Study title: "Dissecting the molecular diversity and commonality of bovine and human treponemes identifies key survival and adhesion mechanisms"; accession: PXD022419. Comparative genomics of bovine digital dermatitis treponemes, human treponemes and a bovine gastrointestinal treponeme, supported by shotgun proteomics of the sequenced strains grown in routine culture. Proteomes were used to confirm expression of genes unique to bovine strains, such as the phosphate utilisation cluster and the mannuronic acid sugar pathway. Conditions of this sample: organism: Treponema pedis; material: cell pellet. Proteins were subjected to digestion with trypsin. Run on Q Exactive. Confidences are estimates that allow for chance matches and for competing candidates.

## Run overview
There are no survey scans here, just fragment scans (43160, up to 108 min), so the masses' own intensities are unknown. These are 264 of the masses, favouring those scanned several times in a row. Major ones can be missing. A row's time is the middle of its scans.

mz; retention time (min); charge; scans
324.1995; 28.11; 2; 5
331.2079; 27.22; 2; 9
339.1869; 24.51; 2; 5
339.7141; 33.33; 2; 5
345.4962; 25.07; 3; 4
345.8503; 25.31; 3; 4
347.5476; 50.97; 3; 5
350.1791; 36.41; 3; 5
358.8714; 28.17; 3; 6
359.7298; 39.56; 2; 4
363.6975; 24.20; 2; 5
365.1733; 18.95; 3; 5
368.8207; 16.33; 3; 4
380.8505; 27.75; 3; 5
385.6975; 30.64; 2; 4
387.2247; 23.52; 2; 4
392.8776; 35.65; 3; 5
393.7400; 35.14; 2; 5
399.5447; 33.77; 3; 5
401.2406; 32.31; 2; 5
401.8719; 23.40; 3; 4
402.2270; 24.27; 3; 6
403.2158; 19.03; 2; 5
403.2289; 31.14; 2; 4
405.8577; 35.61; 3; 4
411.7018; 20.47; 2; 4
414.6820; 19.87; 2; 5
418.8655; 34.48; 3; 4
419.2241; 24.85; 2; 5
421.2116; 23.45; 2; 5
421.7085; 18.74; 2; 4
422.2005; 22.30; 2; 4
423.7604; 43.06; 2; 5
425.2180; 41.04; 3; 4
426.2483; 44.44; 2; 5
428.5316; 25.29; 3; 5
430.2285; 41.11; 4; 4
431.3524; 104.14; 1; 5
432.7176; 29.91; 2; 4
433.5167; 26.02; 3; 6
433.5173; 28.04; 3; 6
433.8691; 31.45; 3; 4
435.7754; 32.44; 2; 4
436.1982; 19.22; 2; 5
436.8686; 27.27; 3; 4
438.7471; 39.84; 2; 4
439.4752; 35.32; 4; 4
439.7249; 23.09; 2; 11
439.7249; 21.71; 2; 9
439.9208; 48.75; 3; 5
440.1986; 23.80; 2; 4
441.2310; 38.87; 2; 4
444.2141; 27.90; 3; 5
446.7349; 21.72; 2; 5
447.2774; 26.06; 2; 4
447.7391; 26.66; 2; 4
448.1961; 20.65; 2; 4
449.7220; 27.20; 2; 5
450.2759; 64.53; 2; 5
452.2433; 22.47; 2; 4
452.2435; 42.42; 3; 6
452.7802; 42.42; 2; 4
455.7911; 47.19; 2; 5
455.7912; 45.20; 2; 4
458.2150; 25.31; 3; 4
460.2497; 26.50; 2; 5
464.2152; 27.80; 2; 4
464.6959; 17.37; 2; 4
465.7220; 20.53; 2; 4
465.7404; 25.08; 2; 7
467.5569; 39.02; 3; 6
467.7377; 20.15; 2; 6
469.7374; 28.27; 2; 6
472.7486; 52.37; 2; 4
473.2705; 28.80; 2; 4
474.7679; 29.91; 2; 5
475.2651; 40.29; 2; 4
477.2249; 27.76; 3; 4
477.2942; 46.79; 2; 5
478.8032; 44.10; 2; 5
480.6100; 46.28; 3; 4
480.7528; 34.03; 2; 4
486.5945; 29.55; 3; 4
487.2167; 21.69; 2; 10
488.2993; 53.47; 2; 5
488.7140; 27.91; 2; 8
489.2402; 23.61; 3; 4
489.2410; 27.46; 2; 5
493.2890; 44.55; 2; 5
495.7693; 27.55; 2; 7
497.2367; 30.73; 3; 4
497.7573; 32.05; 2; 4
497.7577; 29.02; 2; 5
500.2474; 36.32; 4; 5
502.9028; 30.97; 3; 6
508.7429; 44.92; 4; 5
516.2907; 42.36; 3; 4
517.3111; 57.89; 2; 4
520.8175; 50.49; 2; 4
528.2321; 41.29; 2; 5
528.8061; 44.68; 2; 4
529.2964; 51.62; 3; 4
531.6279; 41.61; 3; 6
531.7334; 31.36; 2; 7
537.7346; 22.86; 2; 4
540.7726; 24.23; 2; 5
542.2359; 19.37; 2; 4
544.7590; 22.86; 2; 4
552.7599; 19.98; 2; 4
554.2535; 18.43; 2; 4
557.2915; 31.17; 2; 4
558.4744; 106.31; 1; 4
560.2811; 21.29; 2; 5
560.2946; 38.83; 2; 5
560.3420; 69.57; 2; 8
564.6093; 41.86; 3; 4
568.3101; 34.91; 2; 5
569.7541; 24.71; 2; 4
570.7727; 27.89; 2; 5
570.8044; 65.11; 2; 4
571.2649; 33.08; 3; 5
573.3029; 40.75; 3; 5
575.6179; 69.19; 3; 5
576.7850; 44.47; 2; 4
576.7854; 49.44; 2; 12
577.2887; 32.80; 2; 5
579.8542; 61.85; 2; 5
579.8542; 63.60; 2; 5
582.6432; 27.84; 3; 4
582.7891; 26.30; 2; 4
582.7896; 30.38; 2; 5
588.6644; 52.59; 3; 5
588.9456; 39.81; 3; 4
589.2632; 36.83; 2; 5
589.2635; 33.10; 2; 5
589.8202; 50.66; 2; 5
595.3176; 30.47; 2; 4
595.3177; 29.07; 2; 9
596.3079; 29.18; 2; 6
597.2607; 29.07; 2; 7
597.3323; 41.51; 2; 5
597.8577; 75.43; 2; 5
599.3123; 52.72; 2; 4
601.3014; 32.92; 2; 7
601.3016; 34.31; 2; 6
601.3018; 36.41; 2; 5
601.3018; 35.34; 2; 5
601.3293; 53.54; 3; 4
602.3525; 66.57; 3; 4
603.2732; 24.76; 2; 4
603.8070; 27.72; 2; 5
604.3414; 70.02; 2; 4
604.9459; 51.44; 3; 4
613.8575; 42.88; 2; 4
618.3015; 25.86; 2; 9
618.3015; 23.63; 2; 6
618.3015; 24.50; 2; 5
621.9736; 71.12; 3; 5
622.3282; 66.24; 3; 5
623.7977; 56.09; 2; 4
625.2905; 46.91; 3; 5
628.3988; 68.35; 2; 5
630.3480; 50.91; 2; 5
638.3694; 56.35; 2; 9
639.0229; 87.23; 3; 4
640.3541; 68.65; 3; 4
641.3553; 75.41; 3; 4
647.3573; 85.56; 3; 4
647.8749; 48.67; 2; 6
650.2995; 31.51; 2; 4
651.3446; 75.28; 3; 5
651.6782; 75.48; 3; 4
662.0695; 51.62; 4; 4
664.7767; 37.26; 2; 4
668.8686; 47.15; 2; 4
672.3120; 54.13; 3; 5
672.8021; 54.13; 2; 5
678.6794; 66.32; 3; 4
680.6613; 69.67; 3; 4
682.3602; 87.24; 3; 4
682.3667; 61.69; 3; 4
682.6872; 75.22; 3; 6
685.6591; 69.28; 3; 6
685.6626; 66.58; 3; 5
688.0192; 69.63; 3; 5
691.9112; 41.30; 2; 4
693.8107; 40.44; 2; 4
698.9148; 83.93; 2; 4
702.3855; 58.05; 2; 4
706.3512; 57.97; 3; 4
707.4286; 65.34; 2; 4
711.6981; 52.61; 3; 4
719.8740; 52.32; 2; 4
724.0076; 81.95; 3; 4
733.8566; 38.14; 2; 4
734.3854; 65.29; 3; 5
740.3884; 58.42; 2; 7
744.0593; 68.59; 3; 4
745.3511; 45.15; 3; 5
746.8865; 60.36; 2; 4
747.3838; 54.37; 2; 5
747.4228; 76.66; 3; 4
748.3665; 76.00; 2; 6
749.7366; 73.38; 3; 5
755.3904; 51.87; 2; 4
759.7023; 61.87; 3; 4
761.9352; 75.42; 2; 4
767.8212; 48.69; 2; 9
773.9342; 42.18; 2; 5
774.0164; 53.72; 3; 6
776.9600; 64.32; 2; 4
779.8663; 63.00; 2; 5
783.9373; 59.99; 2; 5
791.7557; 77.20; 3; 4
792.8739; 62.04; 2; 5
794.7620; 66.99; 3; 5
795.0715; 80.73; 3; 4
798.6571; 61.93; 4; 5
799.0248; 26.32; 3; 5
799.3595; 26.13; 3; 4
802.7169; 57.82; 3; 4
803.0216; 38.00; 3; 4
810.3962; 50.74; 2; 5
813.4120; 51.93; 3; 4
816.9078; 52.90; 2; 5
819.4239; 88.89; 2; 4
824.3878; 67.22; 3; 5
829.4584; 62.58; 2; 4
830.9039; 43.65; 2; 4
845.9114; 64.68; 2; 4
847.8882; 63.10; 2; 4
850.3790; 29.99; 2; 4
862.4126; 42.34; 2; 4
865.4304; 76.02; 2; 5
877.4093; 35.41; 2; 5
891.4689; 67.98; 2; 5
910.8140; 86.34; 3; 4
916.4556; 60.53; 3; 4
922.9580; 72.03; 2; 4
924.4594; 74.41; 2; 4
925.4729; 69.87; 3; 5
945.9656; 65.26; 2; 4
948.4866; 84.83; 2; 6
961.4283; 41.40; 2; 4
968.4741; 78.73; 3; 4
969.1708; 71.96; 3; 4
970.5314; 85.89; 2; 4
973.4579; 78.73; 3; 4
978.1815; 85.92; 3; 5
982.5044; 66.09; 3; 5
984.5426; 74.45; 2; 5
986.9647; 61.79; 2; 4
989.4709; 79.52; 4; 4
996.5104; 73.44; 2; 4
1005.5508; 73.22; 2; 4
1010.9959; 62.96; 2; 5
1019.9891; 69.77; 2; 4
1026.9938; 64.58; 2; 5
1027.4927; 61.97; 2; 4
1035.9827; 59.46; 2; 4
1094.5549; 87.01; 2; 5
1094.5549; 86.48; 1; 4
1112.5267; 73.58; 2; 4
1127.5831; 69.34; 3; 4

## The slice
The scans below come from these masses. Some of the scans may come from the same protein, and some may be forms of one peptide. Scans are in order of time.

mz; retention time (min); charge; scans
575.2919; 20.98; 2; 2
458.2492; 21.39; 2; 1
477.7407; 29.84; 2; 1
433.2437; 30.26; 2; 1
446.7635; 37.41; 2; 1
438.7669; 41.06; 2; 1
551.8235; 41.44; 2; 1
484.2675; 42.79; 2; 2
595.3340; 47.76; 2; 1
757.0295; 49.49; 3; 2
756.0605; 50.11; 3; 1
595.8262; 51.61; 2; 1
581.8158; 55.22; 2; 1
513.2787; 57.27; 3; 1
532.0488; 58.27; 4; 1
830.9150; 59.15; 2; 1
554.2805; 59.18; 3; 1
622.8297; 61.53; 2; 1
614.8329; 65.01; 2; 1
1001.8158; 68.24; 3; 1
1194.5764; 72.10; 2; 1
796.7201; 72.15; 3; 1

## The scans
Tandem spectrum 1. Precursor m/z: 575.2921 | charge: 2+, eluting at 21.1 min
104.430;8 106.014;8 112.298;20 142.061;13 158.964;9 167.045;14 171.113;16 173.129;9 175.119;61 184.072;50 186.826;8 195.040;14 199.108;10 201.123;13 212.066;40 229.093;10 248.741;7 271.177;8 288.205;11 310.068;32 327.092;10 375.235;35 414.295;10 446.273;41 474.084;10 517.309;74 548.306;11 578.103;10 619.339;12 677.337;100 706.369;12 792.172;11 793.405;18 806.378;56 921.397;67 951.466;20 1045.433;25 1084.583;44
Top candidate: TPSASSAGGLSSK (90%)
Source protein: Lipopolysaccharide biosynthesis protein (TPE_1068, S6A8C0, Treponema pedis)
Annotation: 951.47 y11, 793.41 y9, 171.11 a2, 706.37 y8, 619.34 y7, 548.31 y6, 199.11 b2

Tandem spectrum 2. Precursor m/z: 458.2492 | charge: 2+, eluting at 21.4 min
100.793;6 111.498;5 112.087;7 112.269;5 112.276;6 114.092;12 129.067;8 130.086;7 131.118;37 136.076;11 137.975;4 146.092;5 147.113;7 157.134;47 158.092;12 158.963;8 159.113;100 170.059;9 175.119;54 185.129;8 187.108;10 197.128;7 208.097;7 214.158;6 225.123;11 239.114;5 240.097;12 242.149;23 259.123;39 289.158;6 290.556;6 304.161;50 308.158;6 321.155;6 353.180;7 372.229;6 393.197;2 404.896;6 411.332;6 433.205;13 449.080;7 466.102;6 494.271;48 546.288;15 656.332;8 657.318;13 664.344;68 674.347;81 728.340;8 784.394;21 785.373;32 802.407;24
Top candidate: IQQLEER (99%)
Source protein: Lipopolysaccharide biosynthesis protein (TPE_1068, S6A8C0, Treponema pedis)
Annotation: 674.35 y5, 175.12 y1, 304.16 y2, 785.37 y6-NH3, 802.41 y6, 242.15 b2, 784.39 y6-H2O, 546.29 y4, 657.32 y5-NH3, 433.21 y3, 158.09 y1-NH3, 225.12 b2-NH3, 656.33 y5-H2O, 112.09 imm(R-NH3), 353.18 b3-NH3, 214.16 a2, 393.20 y6-NH3++

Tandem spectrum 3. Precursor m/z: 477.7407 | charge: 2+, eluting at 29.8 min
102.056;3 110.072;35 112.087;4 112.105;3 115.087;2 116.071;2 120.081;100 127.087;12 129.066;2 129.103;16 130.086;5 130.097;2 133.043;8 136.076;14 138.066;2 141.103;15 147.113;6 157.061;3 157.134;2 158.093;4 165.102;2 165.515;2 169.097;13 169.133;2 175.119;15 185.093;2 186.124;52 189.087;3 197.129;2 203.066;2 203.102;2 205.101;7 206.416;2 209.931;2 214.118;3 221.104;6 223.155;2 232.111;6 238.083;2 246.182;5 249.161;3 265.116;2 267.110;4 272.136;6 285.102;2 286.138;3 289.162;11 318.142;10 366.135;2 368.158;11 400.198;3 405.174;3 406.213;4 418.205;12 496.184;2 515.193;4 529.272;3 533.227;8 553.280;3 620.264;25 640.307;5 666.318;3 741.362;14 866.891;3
Top candidate: NVTSFC(+57.02)VK (99%)
Source protein: Lipopolysaccharide biosynthesis protein (TPE_1068, S6A8C0, Treponema pedis)
Annotation: 120.08 imm(F), 186.12 a2, 129.10 y1-H2O, 741.36 y6, 133.04 imm(C(cam)), 147.11 y1, 130.09 y1-NH3, 640.31 y5, 246.18 y2, 406.21 y3, 214.12 b2, 553.28 y4, 496.18 internal TSFC(+57.02)
Probably co-isolated: TEHM(+15.99)FFSDENR, 3+, precursor 476.87. Ions: 175.12 y1, 289.16 y2, 368.16 b3, 418.21 y3, 515.19 b4, 533.23 y4, 620.26 y5

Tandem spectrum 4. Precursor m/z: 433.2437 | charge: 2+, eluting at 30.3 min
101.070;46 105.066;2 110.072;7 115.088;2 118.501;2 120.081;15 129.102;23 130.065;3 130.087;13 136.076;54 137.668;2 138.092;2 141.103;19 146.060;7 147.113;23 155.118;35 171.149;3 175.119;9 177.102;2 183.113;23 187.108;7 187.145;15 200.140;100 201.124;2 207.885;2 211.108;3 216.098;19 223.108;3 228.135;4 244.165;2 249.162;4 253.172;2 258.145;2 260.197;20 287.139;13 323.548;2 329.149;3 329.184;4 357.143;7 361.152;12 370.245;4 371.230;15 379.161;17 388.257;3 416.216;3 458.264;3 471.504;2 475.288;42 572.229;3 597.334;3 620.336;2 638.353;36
Top candidate: NIYSQLK (85%)
Source protein: Lipopolysaccharide biosynthesis protein (TPE_1068, S6A8C0, Treponema pedis)
Annotation: 200.14 a2, 136.08 imm(Y), 101.07 imm(Q), 475.29 y4, 638.35 y5, 129.10 y1-H2O, 147.11 y1, 260.20 y2, 216.10 internal SQ, 379.16 internal YSQ, 371.23 y3-NH3, 130.09 y1-NH3, 361.15 internal YSQ-H2O, 228.14 b2, 370.25 y3-H2O, 329.18 internal SQL, 211.11 b2-NH3, 458.26 y4-NH3, 388.26 y3, 620.34 y5-H2O

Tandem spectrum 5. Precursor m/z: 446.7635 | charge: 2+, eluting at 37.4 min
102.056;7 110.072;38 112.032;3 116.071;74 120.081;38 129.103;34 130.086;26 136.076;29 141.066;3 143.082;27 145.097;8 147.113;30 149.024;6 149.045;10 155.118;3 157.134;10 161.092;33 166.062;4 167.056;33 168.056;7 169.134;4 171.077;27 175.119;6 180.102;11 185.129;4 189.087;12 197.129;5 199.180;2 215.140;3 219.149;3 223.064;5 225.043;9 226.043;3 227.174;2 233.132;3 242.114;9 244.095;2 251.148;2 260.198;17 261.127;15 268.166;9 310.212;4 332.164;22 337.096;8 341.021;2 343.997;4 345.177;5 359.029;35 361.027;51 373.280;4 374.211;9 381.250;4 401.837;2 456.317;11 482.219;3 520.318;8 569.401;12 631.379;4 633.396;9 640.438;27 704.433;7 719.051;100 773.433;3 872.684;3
Top candidate: STALM(+15.99)LIK (99%)
Source protein: Lipopolysaccharide biosynthesis protein (TPE_1068, S6A8C0, Treponema pedis)
Annotation: 129.10 y1-H2O, 161.09 a2, 147.11 y1, 171.08 b2-H2O, 640.44 y6-CH4SO, 130.09 y1-NH3, 260.20 y2, 189.09 b2, 569.40 y5-CH4SO, 456.32 y4-CH4SO, 242.11 b3-H2O, 633.40 y5, 520.32 y4, 704.43 y6, 373.28 y3

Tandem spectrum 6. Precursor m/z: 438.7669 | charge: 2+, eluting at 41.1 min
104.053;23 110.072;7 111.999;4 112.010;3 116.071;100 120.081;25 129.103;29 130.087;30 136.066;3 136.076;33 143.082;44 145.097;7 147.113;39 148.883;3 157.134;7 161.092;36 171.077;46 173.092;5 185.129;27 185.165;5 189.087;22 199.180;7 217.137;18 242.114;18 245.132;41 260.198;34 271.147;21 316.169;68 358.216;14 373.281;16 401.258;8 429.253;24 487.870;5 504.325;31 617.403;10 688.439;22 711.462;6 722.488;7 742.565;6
Relative to scan 5, the neutral mass is about 15.99 Da lighter. Shared peaks include that scan's b2, y1, y2 and y3. Moved by the same mass: that scan's y4 to 504.33, y5 to 617.40, y6 to 688.44.
Top candidate: STALMLIK (99%)
Source protein: Lipopolysaccharide biosynthesis protein (TPE_1068, S6A8C0, Treponema pedis)
Annotation: 316.17 internal ALM, 171.08 b2-H2O, 147.11 y1, 161.09 a2, 260.20 y2, 504.33 y4, 130.09 y1-NH3, 129.10 y1-H2O, 429.25 internal ALML, 104.05 imm(M), 688.44 y6, 189.09 b2, 242.11 b3-H2O, 373.28 y3, 358.22 internal LML, 617.40 y5

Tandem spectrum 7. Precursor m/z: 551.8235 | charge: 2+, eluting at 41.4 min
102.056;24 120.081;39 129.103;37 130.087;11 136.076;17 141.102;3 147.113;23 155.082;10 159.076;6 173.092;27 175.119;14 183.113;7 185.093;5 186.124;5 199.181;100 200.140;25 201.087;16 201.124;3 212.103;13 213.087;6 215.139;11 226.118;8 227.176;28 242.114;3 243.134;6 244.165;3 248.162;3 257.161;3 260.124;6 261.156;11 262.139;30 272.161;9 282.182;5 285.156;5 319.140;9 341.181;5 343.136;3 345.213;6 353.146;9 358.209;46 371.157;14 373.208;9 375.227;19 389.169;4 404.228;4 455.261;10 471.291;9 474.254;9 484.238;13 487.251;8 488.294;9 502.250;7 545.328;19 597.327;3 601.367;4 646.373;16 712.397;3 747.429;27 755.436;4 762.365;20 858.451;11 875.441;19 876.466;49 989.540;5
Top candidate: LLETTGLIDK (99%)
Source protein: Uncharacterized protein (TPHV1_310012, A0A0B7GV42, Treponema phagedenis)
Annotation: 199.18 a2, 876.47 y8, 129.10 y1-H2O, 262.14 y2, 227.18 b2, 747.43 y7, 102.06 imm(E), 147.11 y1, 375.23 y3, 545.33 y5, 646.37 y6, 130.09 y1-NH3, 858.45 y8-H2O, 272.16 internal TGL, 373.21 internal TTGL, 260.12 internal TTG, 989.54 y9, 389.17 internal ETTG, 597.33 b6-H2O, 242.11 internal TTG-H2O

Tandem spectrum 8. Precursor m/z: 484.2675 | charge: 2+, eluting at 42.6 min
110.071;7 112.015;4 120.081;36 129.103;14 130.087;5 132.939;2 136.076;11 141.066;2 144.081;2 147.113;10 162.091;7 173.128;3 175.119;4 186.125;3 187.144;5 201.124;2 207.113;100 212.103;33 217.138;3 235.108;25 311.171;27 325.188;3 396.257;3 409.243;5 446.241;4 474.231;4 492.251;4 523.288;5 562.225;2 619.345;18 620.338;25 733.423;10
Top candidate: SFLPNVYK (99%)
Source protein: Lipopolysaccharide biosynthesis protein (TPE_1068, S6A8C0, Treponema pedis)
Annotation: 207.11 a2, 120.08 imm(F), 212.10 internal PN, 311.17 internal PNV, 235.11 b2, 620.34 y5, 129.10 y1-H2O, 136.08 imm(Y), 147.11 y1, 733.42 y6, 523.29 y4, 409.24 y3, 130.09 y1-NH3, 474.23 internal PNVY, 325.19 internal LPN

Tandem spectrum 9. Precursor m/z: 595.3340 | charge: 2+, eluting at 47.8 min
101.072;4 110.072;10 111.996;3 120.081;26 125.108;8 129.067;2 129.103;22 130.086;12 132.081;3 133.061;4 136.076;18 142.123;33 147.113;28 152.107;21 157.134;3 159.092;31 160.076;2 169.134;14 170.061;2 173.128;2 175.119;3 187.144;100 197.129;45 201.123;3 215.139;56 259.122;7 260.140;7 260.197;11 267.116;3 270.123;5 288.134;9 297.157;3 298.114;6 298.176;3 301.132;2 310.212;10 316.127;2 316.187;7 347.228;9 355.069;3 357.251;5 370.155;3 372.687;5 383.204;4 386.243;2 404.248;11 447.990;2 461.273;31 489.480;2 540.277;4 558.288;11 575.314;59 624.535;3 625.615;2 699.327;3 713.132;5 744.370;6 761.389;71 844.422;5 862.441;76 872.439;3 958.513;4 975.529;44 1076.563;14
Top candidate: LTLTWNGGSLK (99%)
Source protein: Uncharacterized protein (TPHV1_310012, A0A0B7GV42, Treponema phagedenis)
Annotation: 187.14 a2, 862.44 y8, 761.39 y7, 575.31 y6, 215.14 b2, 197.13 b2-H2O, 975.53 y9, 159.09 imm(W), 461.27 y5, 147.11 y1, 129.10 y1-H2O, 1076.56 y10, 130.09 y1-NH3, 558.29 y6-NH3, 260.20 y2, 404.25 y4, 310.21 b3-H2O, 347.23 y3, 288.13 internal TW, 260.14 internal TW-CO, 316.19 internal TLT, 744.37 y7-NH3, 844.42 y8-H2O, 270.12 internal TW-H2O, 372.69 y7-NH3++, 958.51 y9-NH3, 201.12 internal SL, 298.18 internal TLT-H2O, 173.13 internal SL-CO, 316.13 internal NGGS, 301.13 internal WN, 386.24 y4-H2O

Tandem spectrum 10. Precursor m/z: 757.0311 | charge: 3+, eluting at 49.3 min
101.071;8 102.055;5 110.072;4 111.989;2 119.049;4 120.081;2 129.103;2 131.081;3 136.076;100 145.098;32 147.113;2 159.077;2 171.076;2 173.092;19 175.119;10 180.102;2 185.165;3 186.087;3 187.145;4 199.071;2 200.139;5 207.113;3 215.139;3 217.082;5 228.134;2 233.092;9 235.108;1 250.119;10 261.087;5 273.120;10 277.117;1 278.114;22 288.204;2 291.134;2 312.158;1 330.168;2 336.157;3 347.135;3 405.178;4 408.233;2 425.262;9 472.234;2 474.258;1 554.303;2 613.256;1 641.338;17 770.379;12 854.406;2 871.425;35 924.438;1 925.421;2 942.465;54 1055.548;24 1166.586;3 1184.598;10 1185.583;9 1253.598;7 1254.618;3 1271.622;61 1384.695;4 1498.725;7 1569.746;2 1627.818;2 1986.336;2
Top candidate: TAYNYSANISEIATESEHLR (99%)
Source protein: Lipopolysaccharide biosynthesis protein (TPE_1068, S6A8C0, Treponema pedis)
Annotation: 136.08 imm(Y), 1271.62 y11, 942.47 y8, 871.43 y7, 145.10 a2, 1055.55 y9, 278.11 internal YN, 173.09 b2, 641.34 y5, 770.38 y6, 1184.60 y10, 175.12 y1, 250.12 internal YN-CO, 273.12 internal SAN, 425.26 y3, 102.06 imm(E), 200.14 internal NI-CO, 217.08 internal SE, 110.07 imm(H), 1384.70 y12, 186.09 internal AN, 207.11 internal AY-CO, 336.16 b3, 131.08 internal SA-CO, 1166.59 y10-H2O, 228.13 internal NI, 554.30 y4, 854.41 y7-NH3, 330.17 internal ISE, 288.20 y2, 408.23 y3-NH3, 199.07 internal SE-H2O, 159.08 internal SA, 312.16 internal ISE-H2O, 613.26 b5, 235.11 internal AY

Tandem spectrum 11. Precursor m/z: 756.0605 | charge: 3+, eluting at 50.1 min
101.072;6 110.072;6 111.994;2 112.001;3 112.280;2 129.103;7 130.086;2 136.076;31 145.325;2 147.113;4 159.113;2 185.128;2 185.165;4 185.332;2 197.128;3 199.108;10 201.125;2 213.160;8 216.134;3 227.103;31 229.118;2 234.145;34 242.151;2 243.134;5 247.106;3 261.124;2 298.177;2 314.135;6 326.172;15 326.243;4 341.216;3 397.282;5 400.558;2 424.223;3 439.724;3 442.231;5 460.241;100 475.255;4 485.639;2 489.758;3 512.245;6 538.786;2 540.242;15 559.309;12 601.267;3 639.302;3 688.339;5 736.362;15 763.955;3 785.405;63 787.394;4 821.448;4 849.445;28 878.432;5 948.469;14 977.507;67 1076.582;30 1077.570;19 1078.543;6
Top candidate: VSSEHPVLQVIEYPEVPESK (99%)
Source protein: Lipopolysaccharide biosynthesis protein (TPE_1068, S6A8C0, Treponema pedis)
Annotation: 460.24 y4, 977.51 b9, 785.41 y7, 234.15 y2, 136.08 imm(Y), 227.10 internal PE, 1076.58 b10, 849.45 b8, 736.36 b7, 540.24 b5, 326.17 internal PEV, 948.47 y8, 559.31 y5, 199.11 internal PE-CO, 213.16 internal VL, 129.10 y1-H2O, 110.07 imm(H), 512.25 a5, 101.07 imm(Q), 314.14 internal PES, 442.23 y4-H2O, 243.13 internal IE, 185.17 internal VL-CO, 147.11 y1, 821.45 a8, 216.13 y2-H2O, 639.30 internal PEVPES, 197.13 internal PV, 261.12 internal YP, 201.13 internal EV-CO, 538.79 b10++, 159.11 a2, 229.12 internal EV, 242.15 internal LQ, 130.09 y1-NH3

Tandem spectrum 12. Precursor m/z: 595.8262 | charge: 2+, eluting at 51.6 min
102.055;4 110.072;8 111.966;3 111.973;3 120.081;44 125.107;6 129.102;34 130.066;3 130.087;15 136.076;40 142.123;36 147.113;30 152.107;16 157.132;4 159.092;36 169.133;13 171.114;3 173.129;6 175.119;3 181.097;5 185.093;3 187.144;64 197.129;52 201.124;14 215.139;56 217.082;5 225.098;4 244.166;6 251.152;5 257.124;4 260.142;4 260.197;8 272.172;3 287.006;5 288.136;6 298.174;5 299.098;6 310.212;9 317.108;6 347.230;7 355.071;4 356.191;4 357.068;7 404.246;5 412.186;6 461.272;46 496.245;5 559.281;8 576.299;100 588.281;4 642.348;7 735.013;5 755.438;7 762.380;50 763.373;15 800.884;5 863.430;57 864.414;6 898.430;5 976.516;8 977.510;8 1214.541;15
Against scan 9, the neutral mass is about 0.98 Da heavier. Shared peaks include scan 9's b2, y1, y2, y3 and y5. Shifted by that mass: that scan's y6 to 576.30, y7 to 762.38, y8 to 863.43, y9 to 976.52.
Top candidate: LTLTWN(+0.98)GGSLK (99%)
Source protein: Uncharacterized protein (TPHV1_310012, A0A0B7GV42, Treponema phagedenis)
Annotation: 576.30 y6, 187.14 a2, 863.43 y8, 215.14 b2, 197.13 b2-H2O, 762.38 y7, 461.27 y5, 159.09 imm(W), 129.10 y1-H2O, 147.11 y1, 130.09 y1-NH3, 201.12 internal SL, 310.21 b3-H2O, 260.20 y2, 976.52 y9, 347.23 y3, 173.13 internal SL-CO, 288.14 internal TW, 317.11 internal N(+0.98)GGS, 260.14 internal TW-CO

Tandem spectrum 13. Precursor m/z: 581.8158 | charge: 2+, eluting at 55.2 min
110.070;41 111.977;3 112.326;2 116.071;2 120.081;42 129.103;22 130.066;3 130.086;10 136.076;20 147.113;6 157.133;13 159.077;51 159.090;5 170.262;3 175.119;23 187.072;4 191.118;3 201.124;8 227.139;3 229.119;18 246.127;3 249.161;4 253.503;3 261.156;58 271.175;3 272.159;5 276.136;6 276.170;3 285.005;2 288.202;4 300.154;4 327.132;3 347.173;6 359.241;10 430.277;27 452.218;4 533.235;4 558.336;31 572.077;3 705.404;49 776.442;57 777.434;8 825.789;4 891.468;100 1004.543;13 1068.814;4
Top candidate: SALDAFQAALR (99%)
Source protein: TPR protein (TPE_2373, S5ZQB9, Treponema pedis)
Annotation: 891.47 y8, 776.44 y7, 159.08 b2, 705.40 y6, 120.08 imm(F), 558.34 y5, 430.28 y4, 175.12 y1, 229.12 internal LD, 1004.54 y9, 359.24 y3, 201.12 internal LD-CO, 347.17 internal AFQ, 276.14 internal FQ, 272.16 b3, 187.07 internal DA, 288.20 y2, 300.15 internal ALD, 271.18 y2-NH3

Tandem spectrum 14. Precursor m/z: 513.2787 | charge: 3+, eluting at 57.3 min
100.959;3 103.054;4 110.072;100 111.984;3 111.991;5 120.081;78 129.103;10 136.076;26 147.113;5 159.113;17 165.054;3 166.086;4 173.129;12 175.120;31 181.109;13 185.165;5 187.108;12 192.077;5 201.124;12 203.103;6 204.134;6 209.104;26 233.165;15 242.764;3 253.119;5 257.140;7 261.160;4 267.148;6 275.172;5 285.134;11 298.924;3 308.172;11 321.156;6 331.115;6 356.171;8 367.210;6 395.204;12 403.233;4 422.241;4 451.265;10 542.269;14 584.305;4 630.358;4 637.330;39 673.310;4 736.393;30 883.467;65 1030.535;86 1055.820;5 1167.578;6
Top candidate: ISVAHFFVGEIYR (99%)
Source protein: TPR protein (TPE_2373, S5ZQB9, Treponema pedis)
Annotation: 110.07 imm(H), 1030.54 y8, 120.08 imm(F), 883.47 y7, 637.33 y5, 175.12 y1, 736.39 y6, 209.10 internal AH, 136.08 imm(Y), 159.11 internal SV-CO, 181.11 internal AH-CO, 187.11 internal SV, 173.13 a2, 395.20 internal SVAH, 201.12 b2, 285.13 internal HF, 308.17 internal VAH, 451.27 y3, 356.17 internal AHF, 257.14 internal HF-CO, 321.16 y2-NH3, 1167.58 y9, 584.31 y9++

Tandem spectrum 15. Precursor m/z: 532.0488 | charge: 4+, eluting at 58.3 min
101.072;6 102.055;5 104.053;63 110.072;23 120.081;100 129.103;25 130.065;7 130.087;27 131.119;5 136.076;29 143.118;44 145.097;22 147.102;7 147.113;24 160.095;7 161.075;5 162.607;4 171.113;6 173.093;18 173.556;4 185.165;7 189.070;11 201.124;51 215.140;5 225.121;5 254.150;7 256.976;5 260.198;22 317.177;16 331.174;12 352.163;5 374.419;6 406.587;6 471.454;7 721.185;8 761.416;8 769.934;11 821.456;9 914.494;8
Top candidate: unassigned

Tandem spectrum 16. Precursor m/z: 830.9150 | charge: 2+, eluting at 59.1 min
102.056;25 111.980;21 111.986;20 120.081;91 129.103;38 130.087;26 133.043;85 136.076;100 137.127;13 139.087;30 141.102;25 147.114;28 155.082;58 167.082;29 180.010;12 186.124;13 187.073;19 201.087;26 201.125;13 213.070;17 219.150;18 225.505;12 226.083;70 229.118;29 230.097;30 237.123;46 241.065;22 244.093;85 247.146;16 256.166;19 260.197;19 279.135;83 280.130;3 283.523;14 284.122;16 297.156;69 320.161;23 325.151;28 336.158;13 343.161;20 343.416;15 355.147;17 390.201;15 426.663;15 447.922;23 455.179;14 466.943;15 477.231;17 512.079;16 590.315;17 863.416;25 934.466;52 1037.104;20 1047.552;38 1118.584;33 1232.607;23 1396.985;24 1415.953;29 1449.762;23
Top candidate: ENVEAAIATC(+57.02)LNDIK (99%)
Source protein: Lipopolysaccharide biosynthesis protein (TPE_1068, S6A8C0, Treponema pedis)
Annotation: 244.09 b2, 133.04 imm(C(cam)), 226.08 b2-H2O, 934.47 y8, 129.10 y1-H2O, 1047.55 y9, 1118.58 y10, 325.15 b3-H2O, 147.11 y1, 130.09 y1-NH3, 102.06 a1, 343.16 b3, 256.17 internal AAI, 260.20 y2, 455.18 b4-NH3

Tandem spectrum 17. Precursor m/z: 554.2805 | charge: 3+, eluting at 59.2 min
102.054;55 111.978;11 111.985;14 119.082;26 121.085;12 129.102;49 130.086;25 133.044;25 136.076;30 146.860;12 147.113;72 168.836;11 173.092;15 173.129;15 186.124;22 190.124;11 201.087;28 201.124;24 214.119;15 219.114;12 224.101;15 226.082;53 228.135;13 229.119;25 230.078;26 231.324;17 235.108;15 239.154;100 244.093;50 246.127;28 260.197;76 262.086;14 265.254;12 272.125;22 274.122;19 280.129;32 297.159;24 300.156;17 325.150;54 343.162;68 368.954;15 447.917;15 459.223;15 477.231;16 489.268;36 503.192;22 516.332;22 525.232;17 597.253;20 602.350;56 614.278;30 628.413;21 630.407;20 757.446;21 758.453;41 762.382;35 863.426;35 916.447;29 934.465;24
Same neutral mass as scan 16, in a different charge state and at about the same time. Shared peaks include scan 16's b2, b3, y1, y2 and y8.
Top candidate: ENVEAAIATC(+57.02)LNDIK (99%)
Source protein: Lipopolysaccharide biosynthesis protein (TPE_1068, S6A8C0, Treponema pedis)
Annotation: 260.20 y2, 147.11 y1, 343.16 b3, 602.35 y5, 102.05 a1, 325.15 b3-H2O, 226.08 b2-H2O, 244.09 b2, 129.10 y1-H2O, 489.27 y4, 762.38 y6, 863.43 y7, 614.28 b6, 916.45 y8-H2O, 246.13 internal C(+57.02)L-CO, 201.09 internal EA, 230.08 internal ND, 133.04 imm(C(cam)), 130.09 y1-NH3, 229.12 internal VE, 934.47 y8, 201.12 internal VE-CO, 186.12 internal NV-CO, 503.19 internal C(+57.02)LND, 272.13 internal EAA, 597.25 b6-NH3, 274.12 internal C(+57.02)L, 300.16 internal VEA, 525.23 b5-H2O, 459.22 y8-NH3++, 173.09 internal AT, 214.12 internal NV, 262.09 internal TC(+57.02), 228.14 internal LN

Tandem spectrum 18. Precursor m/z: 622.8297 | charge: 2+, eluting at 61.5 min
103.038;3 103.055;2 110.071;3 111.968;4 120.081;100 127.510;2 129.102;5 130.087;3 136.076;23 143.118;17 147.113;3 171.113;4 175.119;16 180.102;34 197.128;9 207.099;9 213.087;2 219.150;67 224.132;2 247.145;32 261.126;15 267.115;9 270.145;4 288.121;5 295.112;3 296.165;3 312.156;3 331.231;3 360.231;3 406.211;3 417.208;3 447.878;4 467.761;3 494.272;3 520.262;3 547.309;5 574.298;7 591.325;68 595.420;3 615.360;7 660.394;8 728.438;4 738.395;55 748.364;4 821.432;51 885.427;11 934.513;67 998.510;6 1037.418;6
Top candidate: FVIM(+15.99)FPATFR (99%)
Source protein: Uncharacterized protein (TPHV1_310012, A0A0B7GV42, Treponema phagedenis)
Annotation: 120.08 imm(F), 591.33 y5, 219.15 a2, 934.51 y8-CH4SO, 738.40 y6, 821.43 y7-CH4SO, 247.15 b2, 175.12 y1, 261.13 internal IM(+15.99), 885.43 y7, 267.12 internal M(+15.99)F-CO, 574.30 y5-NH3, 998.51 y8, 270.15 internal PAT, 360.23 b3, 295.11 internal M(+15.99)F, 406.21 y3-NH3, 494.27 y4, 296.17 y5++

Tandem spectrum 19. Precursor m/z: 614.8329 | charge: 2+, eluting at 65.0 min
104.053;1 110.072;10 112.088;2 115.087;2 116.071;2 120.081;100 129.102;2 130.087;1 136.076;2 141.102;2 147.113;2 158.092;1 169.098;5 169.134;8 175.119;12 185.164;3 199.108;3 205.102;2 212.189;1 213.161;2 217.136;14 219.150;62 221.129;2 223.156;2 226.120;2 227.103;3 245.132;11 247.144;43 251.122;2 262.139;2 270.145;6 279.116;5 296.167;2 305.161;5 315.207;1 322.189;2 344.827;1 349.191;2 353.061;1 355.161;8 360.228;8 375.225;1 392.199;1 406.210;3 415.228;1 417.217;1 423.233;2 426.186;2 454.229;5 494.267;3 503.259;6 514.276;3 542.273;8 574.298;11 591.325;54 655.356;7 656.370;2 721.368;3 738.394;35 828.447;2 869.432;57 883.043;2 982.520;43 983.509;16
Compared with scan 18, this peptide measures about 15.99 Da lighter. Shared peaks include scan 18's b2, b3, y1, y5, y5++ and y6. Moved by the same mass: scan 18's y7 to 869.43, y8 to 982.52.
Top candidate: FVIMFPATFR (99%)
Source protein: Uncharacterized protein (TPHV1_310012, A0A0B7GV42, Treponema phagedenis)
Annotation: 120.08 imm(F), 219.15 a2, 869.43 y7, 591.33 y5, 982.52 y8, 247.14 b2, 738.39 y6, 217.14 internal IM-CO, 175.12 y1, 245.13 internal IM, 574.30 y5-NH3, 360.23 b3, 270.15 internal PAT, 169.10 internal PA, 279.12 internal MF, 305.16 y2-NH3, 406.21 y3-NH3, 721.37 y6-NH3, 185.16 internal VI-CO, 251.12 internal MF-CO, 423.23 y3, 141.10 internal PA-CO, 296.17 y5++, 112.09 imm(R-NH3), 213.16 internal VI, 322.19 y2, 158.09 y1-NH3, 417.22 internal FPAT, 104.05 imm(M), 392.20 internal IMF
Probably co-isolated: SGFIHIPFLPEQVIDK, 3+, precursor 614.01. Ions: 147.11 y1, 262.14 y2, 375.23 y3, 542.27 b5, 655.36 b6, 828.45 y7

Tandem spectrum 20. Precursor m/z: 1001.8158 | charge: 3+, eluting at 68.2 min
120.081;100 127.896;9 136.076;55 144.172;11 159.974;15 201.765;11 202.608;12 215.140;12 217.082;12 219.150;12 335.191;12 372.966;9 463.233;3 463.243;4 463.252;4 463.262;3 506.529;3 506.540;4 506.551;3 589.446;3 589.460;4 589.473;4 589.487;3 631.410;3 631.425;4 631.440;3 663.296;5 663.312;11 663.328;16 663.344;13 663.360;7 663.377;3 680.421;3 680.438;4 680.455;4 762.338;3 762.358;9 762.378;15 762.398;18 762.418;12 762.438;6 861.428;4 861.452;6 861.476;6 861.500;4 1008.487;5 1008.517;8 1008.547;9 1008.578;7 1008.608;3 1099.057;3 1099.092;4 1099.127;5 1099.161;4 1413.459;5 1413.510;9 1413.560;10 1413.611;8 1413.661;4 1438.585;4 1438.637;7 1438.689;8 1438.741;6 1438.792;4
Top candidate: LTDLEAHPESYSGFYDAVFVVAEQSTK (90%)
Source protein: Uncharacterized protein (TPHV1_310012, A0A0B7GV42, Treponema phagedenis)
Annotation: 120.08 imm(F), 136.08 imm(Y), 762.40 y7, 663.33 y6, 762.38 b7-H2O, 217.08 internal TD, 215.14 b2, 335.19 y3, 663.31 b12-H2O++, 1008.55 y9, 1438.74 y13-H2O, 861.48 y8, 463.25 y4

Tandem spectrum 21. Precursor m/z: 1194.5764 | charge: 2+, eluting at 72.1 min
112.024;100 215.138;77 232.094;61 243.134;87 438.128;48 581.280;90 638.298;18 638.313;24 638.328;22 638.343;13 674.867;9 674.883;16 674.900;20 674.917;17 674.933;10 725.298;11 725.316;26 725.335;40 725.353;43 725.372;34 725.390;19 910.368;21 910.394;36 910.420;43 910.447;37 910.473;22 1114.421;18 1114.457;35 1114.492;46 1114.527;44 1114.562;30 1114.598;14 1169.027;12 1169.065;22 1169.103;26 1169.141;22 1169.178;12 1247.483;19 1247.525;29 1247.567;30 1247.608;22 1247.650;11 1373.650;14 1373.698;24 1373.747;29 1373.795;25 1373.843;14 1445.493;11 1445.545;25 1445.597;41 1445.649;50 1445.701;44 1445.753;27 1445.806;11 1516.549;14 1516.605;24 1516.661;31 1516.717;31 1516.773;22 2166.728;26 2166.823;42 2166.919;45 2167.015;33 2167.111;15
Top candidate: LESSGLGDIASLMGFGGASGPSYSK (90%)
Source protein: Lipopolysaccharide biosynthesis protein (TPE_1068, S6A8C0, Treponema pedis)
Annotation: 243.13 b2, 215.14 a2, 232.09 internal SSG, 1445.65 y15, 1114.53 y12, 910.42 y10, 725.35 y7, 1516.72 y16, 638.31 y6

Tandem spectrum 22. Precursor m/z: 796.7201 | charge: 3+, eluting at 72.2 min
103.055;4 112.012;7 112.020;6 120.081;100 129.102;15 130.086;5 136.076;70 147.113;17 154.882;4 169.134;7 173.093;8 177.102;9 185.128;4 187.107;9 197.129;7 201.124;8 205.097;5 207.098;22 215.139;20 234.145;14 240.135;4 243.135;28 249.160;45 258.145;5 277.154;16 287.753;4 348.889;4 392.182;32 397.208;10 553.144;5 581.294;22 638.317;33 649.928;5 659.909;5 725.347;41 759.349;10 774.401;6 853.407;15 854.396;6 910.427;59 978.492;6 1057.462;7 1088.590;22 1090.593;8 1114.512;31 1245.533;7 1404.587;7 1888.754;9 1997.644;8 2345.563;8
The same neutral mass as scan 21, at another charge and at about the same time. The peaks in common include scan 21's b2, y6, y7, y10 and y12.
Top candidate: LESSGLGDIASLMGFGGASGPSYSK (99%)
Source protein: Lipopolysaccharide biosynthesis protein (TPE_1068, S6A8C0, Treponema pedis)
Annotation: 120.08 imm(F), 136.08 imm(Y), 910.43 y10, 725.35 y7, 638.32 y6, 1114.51 y12, 243.14 b2, 581.29 y5, 215.14 a2, 147.11 y1, 853.41 y9, 129.10 y1-H2O, 234.15 y2, 759.35 b8, 397.21 y3, 177.10 internal GF-CO, 201.12 internal SL, 205.10 internal GF, 130.09 y1-NH3, 258.15 internal SGL, 240.14 internal SGL-H2O, 185.13 internal IA

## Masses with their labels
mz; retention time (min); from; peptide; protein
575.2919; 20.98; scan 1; TPSASSAGGLSSK; Lipopolysaccharide biosynthesis protein (S6A8C0)
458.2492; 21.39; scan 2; IQQLEER; Lipopolysaccharide biosynthesis protein (S6A8C0)
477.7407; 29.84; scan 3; NVTSFC(+57.02)VK; Lipopolysaccharide biosynthesis protein (S6A8C0)
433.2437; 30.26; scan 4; NIYSQLK; Lipopolysaccharide biosynthesis protein (S6A8C0)
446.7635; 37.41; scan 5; STALM(+15.99)LIK; Lipopolysaccharide biosynthesis protein (S6A8C0)
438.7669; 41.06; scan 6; STALMLIK; Lipopolysaccharide biosynthesis protein (S6A8C0)
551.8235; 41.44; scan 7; LLETTGLIDK; Uncharacterized protein (A0A0B7GV42)
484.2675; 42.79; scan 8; SFLPNVYK; Lipopolysaccharide biosynthesis protein (S6A8C0)
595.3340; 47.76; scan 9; LTLTWNGGSLK; Uncharacterized protein (A0A0B7GV42)
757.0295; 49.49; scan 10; TAYNYSANISEIATESEHLR; Lipopolysaccharide biosynthesis protein (S6A8C0)
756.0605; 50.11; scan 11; VSSEHPVLQVIEYPEVPESK; Lipopolysaccharide biosynthesis protein (S6A8C0)
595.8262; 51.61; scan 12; LTLTWN(+0.98)GGSLK; Uncharacterized protein (A0A0B7GV42)
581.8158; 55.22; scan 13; SALDAFQAALR; TPR protein (S5ZQB9)
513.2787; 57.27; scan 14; ISVAHFFVGEIYR; TPR protein (S5ZQB9)
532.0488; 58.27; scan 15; not assigned; -
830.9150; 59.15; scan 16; ENVEAAIATC(+57.02)LNDIK; Lipopolysaccharide biosynthesis protein (S6A8C0)
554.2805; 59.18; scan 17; ENVEAAIATC(+57.02)LNDIK; Lipopolysaccharide biosynthesis protein (S6A8C0)
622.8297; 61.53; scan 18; FVIM(+15.99)FPATFR; Uncharacterized protein (A0A0B7GV42)
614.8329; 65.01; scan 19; FVIMFPATFR; Uncharacterized protein (A0A0B7GV42)
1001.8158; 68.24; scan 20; LTDLEAHPESYSGFYDAVFVVAEQSTK; Uncharacterized protein (A0A0B7GV42)
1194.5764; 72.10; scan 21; LESSGLGDIASLMGFGGASGPSYSK; Lipopolysaccharide biosynthesis protein (S6A8C0)
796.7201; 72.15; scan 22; LESSGLGDIASLMGFGGASGPSYSK; Lipopolysaccharide biosynthesis protein (S6A8C0)

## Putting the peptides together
- Scans 1, 2, 3, 4, 5, 6, 8, 10, 11, 16, 17, 21 and 22: 10 peptides of Lipopolysaccharide biosynthesis protein (TPE_1068, S6A8C0, Treponema pedis). These scans cover residues 54-107, 175-182, 201-215, 221-247, 255-261 and 271-290 of its 338 residues.
- Scans 7, 9, 12, 18, 19 and 20: 4 peptides of Uncharacterized protein (TPHV1_310012, A0A0B7GV42, Treponema phagedenis). These scans cover residues 81-90, 104-114 and 159-195 of its 198 residues.
- Scans 13 and 14: 2 peptides of TPR protein (TPE_2373, S5ZQB9, Treponema pedis). These scans cover residues 141-153 and 194-204 of its 221 residues.